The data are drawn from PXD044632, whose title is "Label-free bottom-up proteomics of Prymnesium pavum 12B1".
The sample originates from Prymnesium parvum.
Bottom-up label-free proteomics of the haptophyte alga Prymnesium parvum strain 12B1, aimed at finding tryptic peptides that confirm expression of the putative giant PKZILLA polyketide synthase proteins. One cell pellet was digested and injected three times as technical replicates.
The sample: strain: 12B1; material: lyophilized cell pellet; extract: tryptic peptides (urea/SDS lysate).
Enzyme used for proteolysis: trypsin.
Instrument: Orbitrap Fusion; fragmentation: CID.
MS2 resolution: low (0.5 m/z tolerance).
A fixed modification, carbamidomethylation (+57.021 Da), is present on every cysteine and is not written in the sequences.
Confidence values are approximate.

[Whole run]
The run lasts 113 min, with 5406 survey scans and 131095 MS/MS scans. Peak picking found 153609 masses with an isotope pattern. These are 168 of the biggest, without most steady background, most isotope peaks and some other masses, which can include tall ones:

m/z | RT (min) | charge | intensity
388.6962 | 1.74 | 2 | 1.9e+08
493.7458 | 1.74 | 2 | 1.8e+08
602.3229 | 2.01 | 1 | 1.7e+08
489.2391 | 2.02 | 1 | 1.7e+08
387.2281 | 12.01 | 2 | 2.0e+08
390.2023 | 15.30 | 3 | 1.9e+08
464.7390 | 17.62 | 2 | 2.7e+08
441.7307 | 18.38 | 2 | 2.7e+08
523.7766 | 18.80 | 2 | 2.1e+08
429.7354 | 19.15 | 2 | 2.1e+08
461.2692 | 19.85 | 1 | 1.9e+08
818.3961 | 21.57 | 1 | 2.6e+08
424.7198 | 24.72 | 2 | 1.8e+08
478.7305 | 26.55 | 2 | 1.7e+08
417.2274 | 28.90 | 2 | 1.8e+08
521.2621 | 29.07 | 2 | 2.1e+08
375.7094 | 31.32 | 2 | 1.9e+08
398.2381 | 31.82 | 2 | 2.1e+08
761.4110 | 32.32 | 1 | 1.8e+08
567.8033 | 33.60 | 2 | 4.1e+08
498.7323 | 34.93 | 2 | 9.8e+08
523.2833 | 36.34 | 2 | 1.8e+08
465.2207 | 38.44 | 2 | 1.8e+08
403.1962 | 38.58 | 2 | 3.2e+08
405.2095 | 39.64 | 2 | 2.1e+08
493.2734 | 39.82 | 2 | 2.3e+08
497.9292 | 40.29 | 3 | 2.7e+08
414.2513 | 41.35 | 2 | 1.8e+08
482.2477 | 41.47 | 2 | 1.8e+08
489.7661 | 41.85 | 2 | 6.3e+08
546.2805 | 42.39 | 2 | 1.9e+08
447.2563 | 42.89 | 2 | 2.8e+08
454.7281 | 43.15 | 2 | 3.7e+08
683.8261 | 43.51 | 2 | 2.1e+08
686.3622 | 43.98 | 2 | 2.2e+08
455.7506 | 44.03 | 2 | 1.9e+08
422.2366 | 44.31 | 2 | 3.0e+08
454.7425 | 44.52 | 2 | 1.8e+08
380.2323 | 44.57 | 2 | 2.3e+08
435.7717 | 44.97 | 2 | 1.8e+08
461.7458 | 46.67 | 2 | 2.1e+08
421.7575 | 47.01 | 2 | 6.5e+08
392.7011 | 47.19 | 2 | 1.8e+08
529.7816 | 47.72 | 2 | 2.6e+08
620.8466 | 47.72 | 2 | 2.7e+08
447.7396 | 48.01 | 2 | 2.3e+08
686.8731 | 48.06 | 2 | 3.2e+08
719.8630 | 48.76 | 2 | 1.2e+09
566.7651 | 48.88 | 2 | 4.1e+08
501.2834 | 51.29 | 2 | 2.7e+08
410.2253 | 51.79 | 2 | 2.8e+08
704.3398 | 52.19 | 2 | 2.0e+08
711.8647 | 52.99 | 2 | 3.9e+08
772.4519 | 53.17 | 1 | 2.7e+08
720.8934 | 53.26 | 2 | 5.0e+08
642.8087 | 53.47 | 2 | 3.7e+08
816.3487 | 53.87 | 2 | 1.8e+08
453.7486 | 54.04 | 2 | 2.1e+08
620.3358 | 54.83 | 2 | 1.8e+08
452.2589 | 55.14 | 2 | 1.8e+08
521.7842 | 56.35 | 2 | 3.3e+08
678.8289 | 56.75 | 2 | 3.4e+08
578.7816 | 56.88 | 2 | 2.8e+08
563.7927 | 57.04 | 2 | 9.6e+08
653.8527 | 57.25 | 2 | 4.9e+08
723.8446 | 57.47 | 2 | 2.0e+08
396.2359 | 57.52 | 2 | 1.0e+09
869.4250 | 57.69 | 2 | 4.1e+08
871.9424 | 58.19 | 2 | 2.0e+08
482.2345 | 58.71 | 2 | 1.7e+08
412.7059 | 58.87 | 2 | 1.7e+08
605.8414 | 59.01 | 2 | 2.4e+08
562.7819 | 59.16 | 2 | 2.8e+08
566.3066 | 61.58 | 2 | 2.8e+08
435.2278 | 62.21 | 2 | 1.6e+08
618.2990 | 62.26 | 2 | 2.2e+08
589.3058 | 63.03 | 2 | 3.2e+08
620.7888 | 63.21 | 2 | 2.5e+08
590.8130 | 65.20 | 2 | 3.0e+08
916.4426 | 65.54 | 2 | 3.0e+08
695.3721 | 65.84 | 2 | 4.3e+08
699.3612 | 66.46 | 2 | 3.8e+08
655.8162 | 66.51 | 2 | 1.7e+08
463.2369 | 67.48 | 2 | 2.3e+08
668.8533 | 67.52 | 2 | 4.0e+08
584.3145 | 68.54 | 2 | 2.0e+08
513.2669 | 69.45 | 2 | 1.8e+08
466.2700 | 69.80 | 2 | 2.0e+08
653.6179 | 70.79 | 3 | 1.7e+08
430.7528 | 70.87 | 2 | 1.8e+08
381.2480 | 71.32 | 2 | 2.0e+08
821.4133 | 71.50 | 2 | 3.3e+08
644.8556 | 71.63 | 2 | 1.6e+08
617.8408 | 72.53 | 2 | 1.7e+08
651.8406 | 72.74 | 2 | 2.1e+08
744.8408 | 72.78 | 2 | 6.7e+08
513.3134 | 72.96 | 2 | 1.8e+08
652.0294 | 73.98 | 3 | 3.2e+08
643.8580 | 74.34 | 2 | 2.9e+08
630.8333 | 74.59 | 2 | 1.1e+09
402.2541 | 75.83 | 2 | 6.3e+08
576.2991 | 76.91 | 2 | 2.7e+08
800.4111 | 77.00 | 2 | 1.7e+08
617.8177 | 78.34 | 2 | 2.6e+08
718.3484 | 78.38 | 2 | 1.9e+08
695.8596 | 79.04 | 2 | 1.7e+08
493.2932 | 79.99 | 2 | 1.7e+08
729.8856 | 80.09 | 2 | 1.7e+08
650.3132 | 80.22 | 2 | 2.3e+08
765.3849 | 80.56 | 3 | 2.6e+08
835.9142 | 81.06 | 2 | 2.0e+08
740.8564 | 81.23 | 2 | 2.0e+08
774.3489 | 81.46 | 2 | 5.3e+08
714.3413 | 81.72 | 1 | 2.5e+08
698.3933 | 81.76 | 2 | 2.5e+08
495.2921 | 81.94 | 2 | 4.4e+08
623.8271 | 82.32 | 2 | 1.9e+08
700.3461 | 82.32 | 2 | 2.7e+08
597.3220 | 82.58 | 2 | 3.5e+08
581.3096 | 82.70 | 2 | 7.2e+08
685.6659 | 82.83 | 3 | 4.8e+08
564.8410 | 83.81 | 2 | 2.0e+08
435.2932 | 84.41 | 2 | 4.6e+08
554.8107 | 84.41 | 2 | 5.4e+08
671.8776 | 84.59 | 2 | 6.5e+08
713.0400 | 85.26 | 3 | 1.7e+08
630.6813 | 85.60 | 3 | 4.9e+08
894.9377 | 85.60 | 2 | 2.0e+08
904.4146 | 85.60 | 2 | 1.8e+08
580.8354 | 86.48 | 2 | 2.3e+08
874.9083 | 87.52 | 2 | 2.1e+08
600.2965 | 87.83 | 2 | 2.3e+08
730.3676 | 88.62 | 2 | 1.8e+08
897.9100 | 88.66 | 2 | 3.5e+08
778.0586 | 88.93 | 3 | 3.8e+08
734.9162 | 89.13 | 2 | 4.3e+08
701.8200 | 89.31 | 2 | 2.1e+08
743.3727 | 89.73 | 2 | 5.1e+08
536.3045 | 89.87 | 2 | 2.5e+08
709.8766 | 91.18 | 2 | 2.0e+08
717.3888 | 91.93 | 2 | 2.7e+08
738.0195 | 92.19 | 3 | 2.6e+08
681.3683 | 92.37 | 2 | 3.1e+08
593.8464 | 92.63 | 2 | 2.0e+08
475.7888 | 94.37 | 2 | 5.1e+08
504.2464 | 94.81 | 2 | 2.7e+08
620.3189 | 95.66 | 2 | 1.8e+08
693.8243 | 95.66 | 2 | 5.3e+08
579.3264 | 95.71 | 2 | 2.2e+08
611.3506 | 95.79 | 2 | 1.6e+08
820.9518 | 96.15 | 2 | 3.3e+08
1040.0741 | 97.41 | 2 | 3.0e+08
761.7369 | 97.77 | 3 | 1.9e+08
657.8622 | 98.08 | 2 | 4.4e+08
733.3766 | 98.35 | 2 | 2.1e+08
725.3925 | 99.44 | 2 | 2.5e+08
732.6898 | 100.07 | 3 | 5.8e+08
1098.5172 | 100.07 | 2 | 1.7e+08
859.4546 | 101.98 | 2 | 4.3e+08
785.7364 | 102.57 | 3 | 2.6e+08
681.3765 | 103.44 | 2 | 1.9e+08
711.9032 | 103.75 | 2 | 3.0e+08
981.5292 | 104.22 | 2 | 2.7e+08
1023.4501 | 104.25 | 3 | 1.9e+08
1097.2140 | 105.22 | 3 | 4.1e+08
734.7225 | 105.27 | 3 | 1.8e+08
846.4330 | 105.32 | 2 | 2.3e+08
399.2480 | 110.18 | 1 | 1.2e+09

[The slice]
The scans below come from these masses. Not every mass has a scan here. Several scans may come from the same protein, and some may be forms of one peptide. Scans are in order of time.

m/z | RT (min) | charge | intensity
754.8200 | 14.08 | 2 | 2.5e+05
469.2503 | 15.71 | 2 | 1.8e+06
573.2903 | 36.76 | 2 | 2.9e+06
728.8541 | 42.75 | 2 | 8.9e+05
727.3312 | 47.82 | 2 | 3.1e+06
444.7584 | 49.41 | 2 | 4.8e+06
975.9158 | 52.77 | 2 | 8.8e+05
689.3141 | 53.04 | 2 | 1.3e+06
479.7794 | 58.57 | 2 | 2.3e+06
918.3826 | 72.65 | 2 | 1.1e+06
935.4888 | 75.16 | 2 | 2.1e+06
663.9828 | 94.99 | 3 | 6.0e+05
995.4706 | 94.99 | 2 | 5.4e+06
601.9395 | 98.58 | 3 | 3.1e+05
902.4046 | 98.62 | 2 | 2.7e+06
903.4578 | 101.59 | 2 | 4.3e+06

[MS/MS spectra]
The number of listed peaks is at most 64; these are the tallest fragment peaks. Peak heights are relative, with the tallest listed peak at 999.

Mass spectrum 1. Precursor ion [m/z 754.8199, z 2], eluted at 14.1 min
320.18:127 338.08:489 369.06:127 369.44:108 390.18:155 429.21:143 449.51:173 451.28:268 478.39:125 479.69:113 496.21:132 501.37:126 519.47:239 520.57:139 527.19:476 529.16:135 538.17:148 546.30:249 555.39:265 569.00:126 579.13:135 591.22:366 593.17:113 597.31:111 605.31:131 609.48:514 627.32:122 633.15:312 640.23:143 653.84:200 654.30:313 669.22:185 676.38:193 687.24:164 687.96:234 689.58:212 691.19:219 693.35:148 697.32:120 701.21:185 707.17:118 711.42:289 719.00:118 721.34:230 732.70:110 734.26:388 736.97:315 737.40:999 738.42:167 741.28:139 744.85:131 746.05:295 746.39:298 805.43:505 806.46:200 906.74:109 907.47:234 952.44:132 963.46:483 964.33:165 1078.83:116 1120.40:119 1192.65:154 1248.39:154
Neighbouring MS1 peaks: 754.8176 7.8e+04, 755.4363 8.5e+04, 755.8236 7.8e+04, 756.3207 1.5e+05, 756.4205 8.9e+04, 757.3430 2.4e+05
Ion assignments: y4 390.18; y5 519.47; b5-17 529.16; b5 546.30; y6 633.15; y13^2+ 653.84; b7-17 687.24; y14^2+ 689.58; y7 734.26; prec-18^2+ 746.05; y8 805.43; y8 M+1 806.46; y10 963.46; y10 M+1 964.33; y12 1192.65
ID: MANNDGTATNEGASR
Assignment confidence: 0.99

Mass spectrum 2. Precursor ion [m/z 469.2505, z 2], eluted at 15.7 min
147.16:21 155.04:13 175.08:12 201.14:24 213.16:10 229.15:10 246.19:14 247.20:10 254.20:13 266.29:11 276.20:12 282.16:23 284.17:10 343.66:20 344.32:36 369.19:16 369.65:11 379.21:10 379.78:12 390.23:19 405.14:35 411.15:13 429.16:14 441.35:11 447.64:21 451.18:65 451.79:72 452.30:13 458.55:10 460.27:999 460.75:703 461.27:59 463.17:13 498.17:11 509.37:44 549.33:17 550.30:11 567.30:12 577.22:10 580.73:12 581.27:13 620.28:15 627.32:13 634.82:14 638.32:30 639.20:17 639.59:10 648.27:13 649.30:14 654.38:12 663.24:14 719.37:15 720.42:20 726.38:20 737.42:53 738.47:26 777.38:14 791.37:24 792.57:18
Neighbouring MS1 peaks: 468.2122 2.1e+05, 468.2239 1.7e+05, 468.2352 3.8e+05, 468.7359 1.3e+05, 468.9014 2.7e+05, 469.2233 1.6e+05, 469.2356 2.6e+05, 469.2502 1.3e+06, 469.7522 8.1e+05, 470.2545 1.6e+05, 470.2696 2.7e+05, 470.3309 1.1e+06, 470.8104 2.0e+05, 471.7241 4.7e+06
Ion assignments: y1 147.16; b2 201.14; b3-18 282.16; prec-18^2+ 460.27; y4 509.37; y5 638.32; y6 737.42; y6 M+1 738.47; b7 791.37
ID: EAVESFKK
Assignment confidence: 0.99

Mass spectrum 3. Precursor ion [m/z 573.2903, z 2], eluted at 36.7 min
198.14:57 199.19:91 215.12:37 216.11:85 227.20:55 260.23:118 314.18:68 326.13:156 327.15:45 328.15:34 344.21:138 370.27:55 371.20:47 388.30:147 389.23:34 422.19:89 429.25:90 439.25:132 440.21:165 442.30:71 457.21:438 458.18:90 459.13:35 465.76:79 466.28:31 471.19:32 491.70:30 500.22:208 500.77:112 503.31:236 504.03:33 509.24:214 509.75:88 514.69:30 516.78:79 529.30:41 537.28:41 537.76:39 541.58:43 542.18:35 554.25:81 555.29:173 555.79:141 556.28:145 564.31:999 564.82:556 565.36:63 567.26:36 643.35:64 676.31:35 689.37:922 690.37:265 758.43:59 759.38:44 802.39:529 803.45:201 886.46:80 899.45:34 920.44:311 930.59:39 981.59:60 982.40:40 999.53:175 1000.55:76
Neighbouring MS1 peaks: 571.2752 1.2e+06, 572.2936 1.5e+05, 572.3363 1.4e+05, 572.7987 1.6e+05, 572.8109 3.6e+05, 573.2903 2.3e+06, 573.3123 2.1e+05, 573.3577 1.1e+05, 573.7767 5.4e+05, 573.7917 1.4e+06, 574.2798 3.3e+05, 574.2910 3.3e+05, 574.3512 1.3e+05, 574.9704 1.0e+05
Ion assignments: b3-18 198.14; b3 216.11; y2 260.23; b4-18 326.13; b4 344.21; y3-18 370.27; y3 388.30; y3 M+1 389.23; a5 429.25; b5-18 439.25; b5-17 440.21; b5 457.21; b5 M+1 458.18; y8^2+ 465.76; y4 503.31; y9^2+ 509.24; y10^2+ 537.76; b6-18 554.25; b6-17 555.29; prec-18^2+ 564.31; b7 643.35; y6 689.37; y6 M+1 690.37; b8 758.43; y7 802.39; y7 M+1 803.45; b9 886.46; y8 930.59; b10-18 981.59; b10 999.53
ID: AGSQLDADQIK
Assignment confidence: 0.99

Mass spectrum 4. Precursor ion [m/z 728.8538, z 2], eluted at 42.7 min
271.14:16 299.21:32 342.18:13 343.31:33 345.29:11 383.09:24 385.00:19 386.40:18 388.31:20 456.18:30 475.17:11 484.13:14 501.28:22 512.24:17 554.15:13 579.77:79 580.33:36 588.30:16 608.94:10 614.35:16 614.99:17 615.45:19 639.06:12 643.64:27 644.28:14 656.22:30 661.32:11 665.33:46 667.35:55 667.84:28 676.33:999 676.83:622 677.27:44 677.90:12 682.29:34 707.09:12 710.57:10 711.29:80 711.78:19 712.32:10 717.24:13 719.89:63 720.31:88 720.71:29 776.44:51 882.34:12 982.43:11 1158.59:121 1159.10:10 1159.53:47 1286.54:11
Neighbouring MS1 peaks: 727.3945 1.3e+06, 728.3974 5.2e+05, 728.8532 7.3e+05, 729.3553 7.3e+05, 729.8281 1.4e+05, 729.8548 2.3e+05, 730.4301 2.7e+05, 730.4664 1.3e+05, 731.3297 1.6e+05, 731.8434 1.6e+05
Ion assignments: b4 299.21; y10^2+ 579.77; prec-18^2+ 719.89; y10 1158.59
ID: AVGAPTDEQIENGR
Assignment confidence: 0.50

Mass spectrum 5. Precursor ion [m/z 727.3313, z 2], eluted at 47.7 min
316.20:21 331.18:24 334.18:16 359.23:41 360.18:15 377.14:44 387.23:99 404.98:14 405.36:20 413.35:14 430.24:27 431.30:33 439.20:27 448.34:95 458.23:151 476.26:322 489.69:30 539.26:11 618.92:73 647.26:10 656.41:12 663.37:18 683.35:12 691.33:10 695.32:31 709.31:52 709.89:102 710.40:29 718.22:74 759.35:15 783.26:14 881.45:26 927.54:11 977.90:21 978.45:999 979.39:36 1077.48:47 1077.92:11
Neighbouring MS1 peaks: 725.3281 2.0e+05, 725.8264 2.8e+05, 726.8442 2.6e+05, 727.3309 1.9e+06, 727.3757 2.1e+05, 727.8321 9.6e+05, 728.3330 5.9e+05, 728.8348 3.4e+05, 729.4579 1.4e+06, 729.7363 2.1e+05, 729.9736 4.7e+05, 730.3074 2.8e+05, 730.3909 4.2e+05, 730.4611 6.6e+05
Ion assignments: y3-17 316.20; b4-18 359.23; b4 377.14; a5 448.34; b5-18 458.23; b5 476.26; y9^2+ 489.69; y6 695.32; b8 759.35; y8 881.45; y9 978.45; y9 M+1 979.39; y10 1077.48
ID: AASFVPGETCTGEK
Assignment confidence: 0.90

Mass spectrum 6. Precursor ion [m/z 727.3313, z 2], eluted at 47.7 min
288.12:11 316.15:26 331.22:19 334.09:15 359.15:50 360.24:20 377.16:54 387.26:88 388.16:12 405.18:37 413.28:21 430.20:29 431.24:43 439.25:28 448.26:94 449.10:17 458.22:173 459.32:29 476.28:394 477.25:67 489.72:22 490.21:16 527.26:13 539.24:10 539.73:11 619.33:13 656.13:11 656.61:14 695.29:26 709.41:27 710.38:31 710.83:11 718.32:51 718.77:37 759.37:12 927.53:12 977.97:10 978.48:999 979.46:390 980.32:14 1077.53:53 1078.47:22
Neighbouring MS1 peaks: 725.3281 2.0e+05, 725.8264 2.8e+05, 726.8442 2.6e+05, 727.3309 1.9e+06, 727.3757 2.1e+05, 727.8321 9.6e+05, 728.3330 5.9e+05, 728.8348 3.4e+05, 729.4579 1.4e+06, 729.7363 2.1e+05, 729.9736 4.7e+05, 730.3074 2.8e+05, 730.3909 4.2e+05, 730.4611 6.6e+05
Same precursor as scan 5 and at about the same time. Recurring here: that scan's b4, b5, b8, y6, y9, y9^2+ and y10.
Ion assignments: y3-17 316.15; b4-18 359.15; b4 377.16; a5 448.26; b5-18 458.22; b5-18 M+1 459.32; b5 476.28; b5 M+1 477.25; y9^2+ 489.72; y6 695.29; prec-18^2+ 718.32; b8 759.37; y9 978.48; y9 M+1 979.46; y10 1077.53; y10 M+1 1078.47
ID: AASFVPGETCTGEK
Assignment confidence: 0.90

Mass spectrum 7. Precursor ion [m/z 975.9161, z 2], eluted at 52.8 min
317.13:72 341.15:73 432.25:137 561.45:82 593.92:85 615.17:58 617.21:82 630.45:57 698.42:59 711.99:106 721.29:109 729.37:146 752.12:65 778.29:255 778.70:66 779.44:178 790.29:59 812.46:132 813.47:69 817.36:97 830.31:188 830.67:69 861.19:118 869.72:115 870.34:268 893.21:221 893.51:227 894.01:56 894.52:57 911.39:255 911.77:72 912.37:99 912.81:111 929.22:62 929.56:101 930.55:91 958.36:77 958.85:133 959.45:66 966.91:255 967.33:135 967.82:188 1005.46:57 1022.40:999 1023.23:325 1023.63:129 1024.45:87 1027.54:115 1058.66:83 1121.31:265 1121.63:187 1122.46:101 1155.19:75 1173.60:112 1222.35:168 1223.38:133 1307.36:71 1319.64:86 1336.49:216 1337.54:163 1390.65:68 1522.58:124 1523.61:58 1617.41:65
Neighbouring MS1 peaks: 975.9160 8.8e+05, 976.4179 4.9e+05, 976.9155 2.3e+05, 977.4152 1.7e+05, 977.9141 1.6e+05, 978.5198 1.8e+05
Ion assignments: y3 317.13; y4 432.25; y10^2+ or y5 561.45; b6 615.17; y6 721.29; b7 729.37; y7 778.29; b8-18 812.46; b8 830.31; y8 893.51; b9-18 911.39; b9 929.56; prec-18^2+ 966.91; y9-17 1005.46; y9 1022.40; y9 M+1 1023.23; b10 1058.66; y10 1121.31; b11 1173.60; y11 1222.35; y11 M+1 1223.38; y12 1336.49; y12 M+1 1337.54; b13 1390.65; y14 1522.58; y14 M+1 1523.61; b15-17 1617.41
ID: VLTDGENTVEDGCEDAAR
Assignment confidence: 0.99

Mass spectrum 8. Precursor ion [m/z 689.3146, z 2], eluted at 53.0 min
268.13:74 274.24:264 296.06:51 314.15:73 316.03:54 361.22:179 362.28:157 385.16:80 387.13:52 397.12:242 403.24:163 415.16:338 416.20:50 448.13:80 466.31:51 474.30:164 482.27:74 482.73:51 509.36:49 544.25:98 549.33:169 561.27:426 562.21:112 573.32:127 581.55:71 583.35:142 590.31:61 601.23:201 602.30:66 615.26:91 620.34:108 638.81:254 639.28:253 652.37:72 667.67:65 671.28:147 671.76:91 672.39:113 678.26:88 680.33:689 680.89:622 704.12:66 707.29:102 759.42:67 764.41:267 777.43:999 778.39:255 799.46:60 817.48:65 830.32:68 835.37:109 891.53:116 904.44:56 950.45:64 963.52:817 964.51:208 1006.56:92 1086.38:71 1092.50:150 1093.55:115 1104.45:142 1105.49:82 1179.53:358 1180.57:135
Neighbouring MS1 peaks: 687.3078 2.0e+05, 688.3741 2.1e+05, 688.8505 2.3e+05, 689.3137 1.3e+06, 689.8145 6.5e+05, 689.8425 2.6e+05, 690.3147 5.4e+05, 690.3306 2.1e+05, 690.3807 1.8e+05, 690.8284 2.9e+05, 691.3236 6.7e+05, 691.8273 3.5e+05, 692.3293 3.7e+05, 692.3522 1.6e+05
Ion assignments: b3-18 268.13; y2 274.24; y3-18 385.16; a4 387.13; b4-18 397.12; y3 403.24; b4 415.16; b4 M+1 416.20; y4 474.30; y8^2+ 482.27; y5-17 544.25; y5 561.27; y5 M+1 562.21; a5 573.32; b5-18 583.35; y10^2+ 590.31; b5 601.23; b5 M+1 602.30; y11^2+ 638.81; prec-18^2+ 680.33; y7-18 759.42; y7 777.43; y7 M+1 778.39; b7-18 799.46; b7 817.48; b8 904.44; y8 963.52; y8 M+1 964.51; b10-18 1086.38; y9 1092.50; y9 M+1 1093.55; b10 1104.45; b10 M+1 1105.49; y10 1179.53; y10 M+1 1180.57
ID: TPSEWSESAEVR
Assignment confidence: 0.99

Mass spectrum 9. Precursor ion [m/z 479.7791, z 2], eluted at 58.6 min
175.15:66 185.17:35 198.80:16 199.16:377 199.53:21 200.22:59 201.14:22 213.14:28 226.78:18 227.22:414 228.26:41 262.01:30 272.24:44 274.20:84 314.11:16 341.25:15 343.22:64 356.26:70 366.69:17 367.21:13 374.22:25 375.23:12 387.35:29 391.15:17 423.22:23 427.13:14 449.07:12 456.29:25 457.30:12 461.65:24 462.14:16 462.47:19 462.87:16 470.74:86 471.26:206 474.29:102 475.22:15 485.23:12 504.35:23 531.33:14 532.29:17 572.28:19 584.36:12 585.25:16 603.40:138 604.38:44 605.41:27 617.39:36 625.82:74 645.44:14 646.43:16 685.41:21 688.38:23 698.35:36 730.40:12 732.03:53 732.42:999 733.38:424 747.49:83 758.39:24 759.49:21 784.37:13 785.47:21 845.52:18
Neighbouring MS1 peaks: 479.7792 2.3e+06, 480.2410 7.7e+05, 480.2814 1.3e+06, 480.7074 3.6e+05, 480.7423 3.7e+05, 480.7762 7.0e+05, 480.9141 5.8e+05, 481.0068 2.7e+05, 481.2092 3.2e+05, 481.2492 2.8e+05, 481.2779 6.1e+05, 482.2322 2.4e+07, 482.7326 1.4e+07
Ion assignments: y1 175.15; a2 199.16; b2 227.22; y2 274.20; b3 356.26; y3 387.35; y7^2+ 423.22; y4-18 456.29; prec-18^2+ 470.74; y4 474.29; y4 M+1 475.22; y5 603.40; y5 M+1 604.38; b6 685.41; y6 732.42; y6 M+1 733.38
ID: LIEESLVR
Assignment confidence: 0.99

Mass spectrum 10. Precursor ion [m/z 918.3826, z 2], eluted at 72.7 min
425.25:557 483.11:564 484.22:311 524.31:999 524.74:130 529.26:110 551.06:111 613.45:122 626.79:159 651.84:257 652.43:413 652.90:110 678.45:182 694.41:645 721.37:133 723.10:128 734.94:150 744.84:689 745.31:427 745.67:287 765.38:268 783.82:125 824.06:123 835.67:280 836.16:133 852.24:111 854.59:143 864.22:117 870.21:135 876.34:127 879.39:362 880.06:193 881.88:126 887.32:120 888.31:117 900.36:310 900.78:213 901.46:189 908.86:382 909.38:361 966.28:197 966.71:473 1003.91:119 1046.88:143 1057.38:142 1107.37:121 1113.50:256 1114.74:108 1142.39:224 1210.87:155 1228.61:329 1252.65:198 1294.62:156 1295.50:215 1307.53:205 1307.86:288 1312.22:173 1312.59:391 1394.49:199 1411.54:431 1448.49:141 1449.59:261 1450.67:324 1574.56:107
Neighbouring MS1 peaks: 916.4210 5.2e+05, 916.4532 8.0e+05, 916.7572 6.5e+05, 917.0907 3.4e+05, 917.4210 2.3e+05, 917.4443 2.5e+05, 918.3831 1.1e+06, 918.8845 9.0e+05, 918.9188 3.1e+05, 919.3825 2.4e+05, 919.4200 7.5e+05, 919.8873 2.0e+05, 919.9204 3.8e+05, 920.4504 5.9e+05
Ion assignments: y3 425.25; y4 524.31; y6 694.41; b6 723.10; y7 765.38; b7-18 852.24; b7 870.21; y8 879.39; prec-18^2+ 909.38; y9 966.71; y10 1113.50; b10 1142.39; y11 1228.61; b12-17 1295.50; b12 1312.59; b13-17 1394.49; b13 1411.54; b14 1574.56
ID: GCCTEDFSNAGIVYSR
Assignment confidence: 0.99

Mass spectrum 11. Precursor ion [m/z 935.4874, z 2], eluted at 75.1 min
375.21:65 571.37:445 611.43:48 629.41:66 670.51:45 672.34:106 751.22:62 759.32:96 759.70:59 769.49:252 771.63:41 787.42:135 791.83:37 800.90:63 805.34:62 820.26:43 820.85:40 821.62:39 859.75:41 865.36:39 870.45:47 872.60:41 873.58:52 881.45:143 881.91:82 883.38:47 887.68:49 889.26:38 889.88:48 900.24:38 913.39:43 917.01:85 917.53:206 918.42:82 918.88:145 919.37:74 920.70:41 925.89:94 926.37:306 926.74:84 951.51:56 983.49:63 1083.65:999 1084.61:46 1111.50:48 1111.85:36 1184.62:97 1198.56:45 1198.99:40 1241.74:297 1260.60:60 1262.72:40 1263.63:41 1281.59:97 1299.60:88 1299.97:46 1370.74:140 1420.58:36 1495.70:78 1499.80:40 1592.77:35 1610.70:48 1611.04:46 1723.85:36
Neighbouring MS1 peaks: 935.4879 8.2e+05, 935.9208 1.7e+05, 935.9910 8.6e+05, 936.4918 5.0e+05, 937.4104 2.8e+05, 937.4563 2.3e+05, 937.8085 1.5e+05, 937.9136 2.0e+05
Ion assignments: y3 375.21; y5 571.37; b6-18 611.43; b6 629.41; y6 672.34; y7 759.32; b8-18 769.49; b8 787.42; y15^2+ 800.90; y8-17 870.45; prec-18^2+ 926.37; b10 983.49; y10 1083.65; y10 M+1 1084.61; b11 1111.50; y11 1184.62; b12 1198.56; y12 1241.74; b13-18 1281.59; b13 1299.60; y13 1370.74; b15 1495.70; y14 1499.80; b16-18 1592.77; b16 1610.70; b17 1723.85
ID: LGVTEEGTPVQSTPVDLK
Assignment confidence: 0.99

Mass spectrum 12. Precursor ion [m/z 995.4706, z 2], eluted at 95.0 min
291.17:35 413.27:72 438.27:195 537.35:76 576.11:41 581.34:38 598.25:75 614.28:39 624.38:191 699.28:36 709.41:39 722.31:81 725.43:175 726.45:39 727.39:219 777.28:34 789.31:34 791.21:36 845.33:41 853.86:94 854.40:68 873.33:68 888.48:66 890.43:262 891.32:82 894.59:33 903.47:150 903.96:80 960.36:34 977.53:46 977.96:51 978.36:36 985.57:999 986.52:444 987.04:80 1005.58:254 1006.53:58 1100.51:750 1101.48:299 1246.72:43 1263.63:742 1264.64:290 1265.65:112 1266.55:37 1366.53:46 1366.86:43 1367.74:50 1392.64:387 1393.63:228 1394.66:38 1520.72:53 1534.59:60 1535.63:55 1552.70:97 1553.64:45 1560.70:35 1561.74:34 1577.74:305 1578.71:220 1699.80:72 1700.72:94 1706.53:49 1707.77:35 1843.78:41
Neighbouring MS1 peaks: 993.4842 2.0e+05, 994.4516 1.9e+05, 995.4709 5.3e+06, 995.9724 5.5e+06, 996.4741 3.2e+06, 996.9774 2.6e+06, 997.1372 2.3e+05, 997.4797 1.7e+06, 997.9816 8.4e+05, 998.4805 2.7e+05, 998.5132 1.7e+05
Ion assignments: y3 291.17; b4 413.27; y4 438.27; y5 537.35; b6-17 581.34; b6 598.25; y6 624.38; b7-18 709.41; y7 725.43; y7 M+1 726.45; b7 727.39; y14^2+ 789.31; y15^2+ 853.86; b8-17 873.33; y8 888.48; b8 890.43; b8 M+1 891.32; y16-18^2+ 894.59; y16^2+ 903.47; a9 977.53; y9 985.57; b9 1005.58; b9 M+1 1006.53; y10 1100.51; y10 M+1 1101.48; y11-17 1246.72; y11 1263.63; y11 M+1 1264.64; b11 1265.65; b11 M+1 1266.55; b12 1366.53; y12 1392.64; y12 M+1 1393.63; y13 1520.72; b14 1552.70; b14 M+1 1553.64; y14-17 1560.70; y14-17 M+1 1561.74; y14 1577.74; y14 M+1 1578.71; b15 1699.80; b15 M+1 1700.72; b17 1843.78
ID: IAVEGQEYDPYTSVFGSK
Assignment confidence: 0.99

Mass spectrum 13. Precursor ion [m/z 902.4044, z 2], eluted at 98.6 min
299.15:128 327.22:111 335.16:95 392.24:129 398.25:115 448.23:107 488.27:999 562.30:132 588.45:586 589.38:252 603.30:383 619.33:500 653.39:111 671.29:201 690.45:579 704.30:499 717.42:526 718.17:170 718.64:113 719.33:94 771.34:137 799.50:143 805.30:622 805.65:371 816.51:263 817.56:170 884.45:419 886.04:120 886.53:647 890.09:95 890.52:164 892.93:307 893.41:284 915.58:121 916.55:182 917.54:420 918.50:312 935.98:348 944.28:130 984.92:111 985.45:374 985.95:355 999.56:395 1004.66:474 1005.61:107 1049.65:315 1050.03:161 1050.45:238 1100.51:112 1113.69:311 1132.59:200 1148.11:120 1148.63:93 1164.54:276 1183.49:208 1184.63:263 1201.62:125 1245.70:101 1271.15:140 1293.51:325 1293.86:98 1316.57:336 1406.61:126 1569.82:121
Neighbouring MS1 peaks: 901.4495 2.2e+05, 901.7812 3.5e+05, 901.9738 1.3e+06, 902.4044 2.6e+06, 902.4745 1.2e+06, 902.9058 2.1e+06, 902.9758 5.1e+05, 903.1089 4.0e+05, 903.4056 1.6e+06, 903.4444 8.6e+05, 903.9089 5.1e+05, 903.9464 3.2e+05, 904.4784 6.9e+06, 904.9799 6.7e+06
Ion assignments: a2 299.15; b2 327.22; b3 398.25; y4 488.27; y5 603.30; y6 704.30; y7 805.30; b7 886.53; prec-18^2+ 892.93; y8 918.50; b8 999.56; y9 1049.65; b9 1100.51; y10 1164.54; b10-18 1183.49; b10 1201.62; y11 1293.51; b11 1316.57; y12 1406.61
ID: YYAIEDMLTTDPSER
Assignment confidence: 0.99

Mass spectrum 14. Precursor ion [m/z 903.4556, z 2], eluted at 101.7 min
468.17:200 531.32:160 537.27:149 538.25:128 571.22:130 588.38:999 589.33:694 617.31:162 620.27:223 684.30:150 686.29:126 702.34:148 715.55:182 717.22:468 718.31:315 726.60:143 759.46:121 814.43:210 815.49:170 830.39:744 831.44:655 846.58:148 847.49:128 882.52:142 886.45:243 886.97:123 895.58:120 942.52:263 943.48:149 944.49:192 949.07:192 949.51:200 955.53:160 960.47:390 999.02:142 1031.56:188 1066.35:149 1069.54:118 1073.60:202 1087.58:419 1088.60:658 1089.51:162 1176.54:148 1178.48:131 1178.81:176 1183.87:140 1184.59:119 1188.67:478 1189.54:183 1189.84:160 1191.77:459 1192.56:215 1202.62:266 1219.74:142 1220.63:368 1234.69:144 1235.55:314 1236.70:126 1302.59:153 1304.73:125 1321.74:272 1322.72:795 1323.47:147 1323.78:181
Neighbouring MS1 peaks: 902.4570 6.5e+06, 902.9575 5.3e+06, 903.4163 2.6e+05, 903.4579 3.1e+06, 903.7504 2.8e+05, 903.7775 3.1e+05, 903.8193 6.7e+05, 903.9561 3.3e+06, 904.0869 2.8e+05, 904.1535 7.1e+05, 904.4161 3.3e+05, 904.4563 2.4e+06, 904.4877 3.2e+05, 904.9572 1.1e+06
Ion assignments: -
ID: none found

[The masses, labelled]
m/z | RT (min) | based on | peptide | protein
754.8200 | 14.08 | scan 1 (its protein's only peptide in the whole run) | MANNDGTATNEGASR | Homeobox domain-containing protein (A0AB34IDY7) (rests on one peptide)
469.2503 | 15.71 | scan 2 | EAVESFKK | Divinyl chlorophyllide a 8-vinyl-reductase, chloroplastic (A0AB34IFG6)
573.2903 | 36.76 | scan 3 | AGSQLDADQIK | 4-coumarate--CoA ligase (A0AB34IYT1)
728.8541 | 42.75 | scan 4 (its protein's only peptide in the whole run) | AVGAPTDEQIENGR (uncertain) | Uncharacterized protein (A0AB34IYP4), if the peptide is right (rests on one peptide)
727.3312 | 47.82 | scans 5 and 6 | AASFVPGETCTGEK | Divinyl chlorophyllide a 8-vinyl-reductase, chloroplastic (A0AB34IFG6)
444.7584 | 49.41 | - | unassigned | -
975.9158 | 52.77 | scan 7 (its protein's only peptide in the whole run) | VLTDGENTVEDGCEDAAR | VWFA domain-containing protein (A0AB34JIT0) (rests on one peptide)
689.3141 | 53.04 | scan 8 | TPSEWSESAEVR | BolA-like protein (A0AB34JY67)
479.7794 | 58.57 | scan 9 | LIEESLVR | BolA-like protein (A0AB34JY67)
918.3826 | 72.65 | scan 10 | GCCTEDFSNAGIVYSR | Selenoprotein F (A0AB34JGZ4)
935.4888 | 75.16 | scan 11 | LGVTEEGTPVQSTPVDLK | Uncharacterized protein (A0AB34I9H3)
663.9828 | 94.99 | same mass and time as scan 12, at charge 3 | IAVEGQEYDPYTSVFGSK | Divinyl chlorophyllide a 8-vinyl-reductase, chloroplastic (A0AB34IFG6)
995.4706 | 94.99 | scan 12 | IAVEGQEYDPYTSVFGSK | Divinyl chlorophyllide a 8-vinyl-reductase, chloroplastic (A0AB34IFG6)
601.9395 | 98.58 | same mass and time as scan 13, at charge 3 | YYAIEDMLTTDPSER | Divinyl chlorophyllide a 8-vinyl-reductase, chloroplastic (A0AB34IFG6)
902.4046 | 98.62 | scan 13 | YYAIEDMLTTDPSER | Divinyl chlorophyllide a 8-vinyl-reductase, chloroplastic (A0AB34IFG6)
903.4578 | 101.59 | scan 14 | unassigned | -

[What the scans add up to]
- Scans 2, 5, 6, 12 and 13: 4 peptides of Divinyl chlorophyllide a 8-vinyl-reductase, chloroplastic (AB1Y20_014194, A0AB34IFG6). These scans cover residues 37-50, 327-341 and 354-379 of its 379 residues.
- Scans 8 and 9: 2 peptides of BolA-like protein (AB1Y20_020878, A0AB34JY67). These scans cover residues 34-41 and 107-118 of its 133 residues.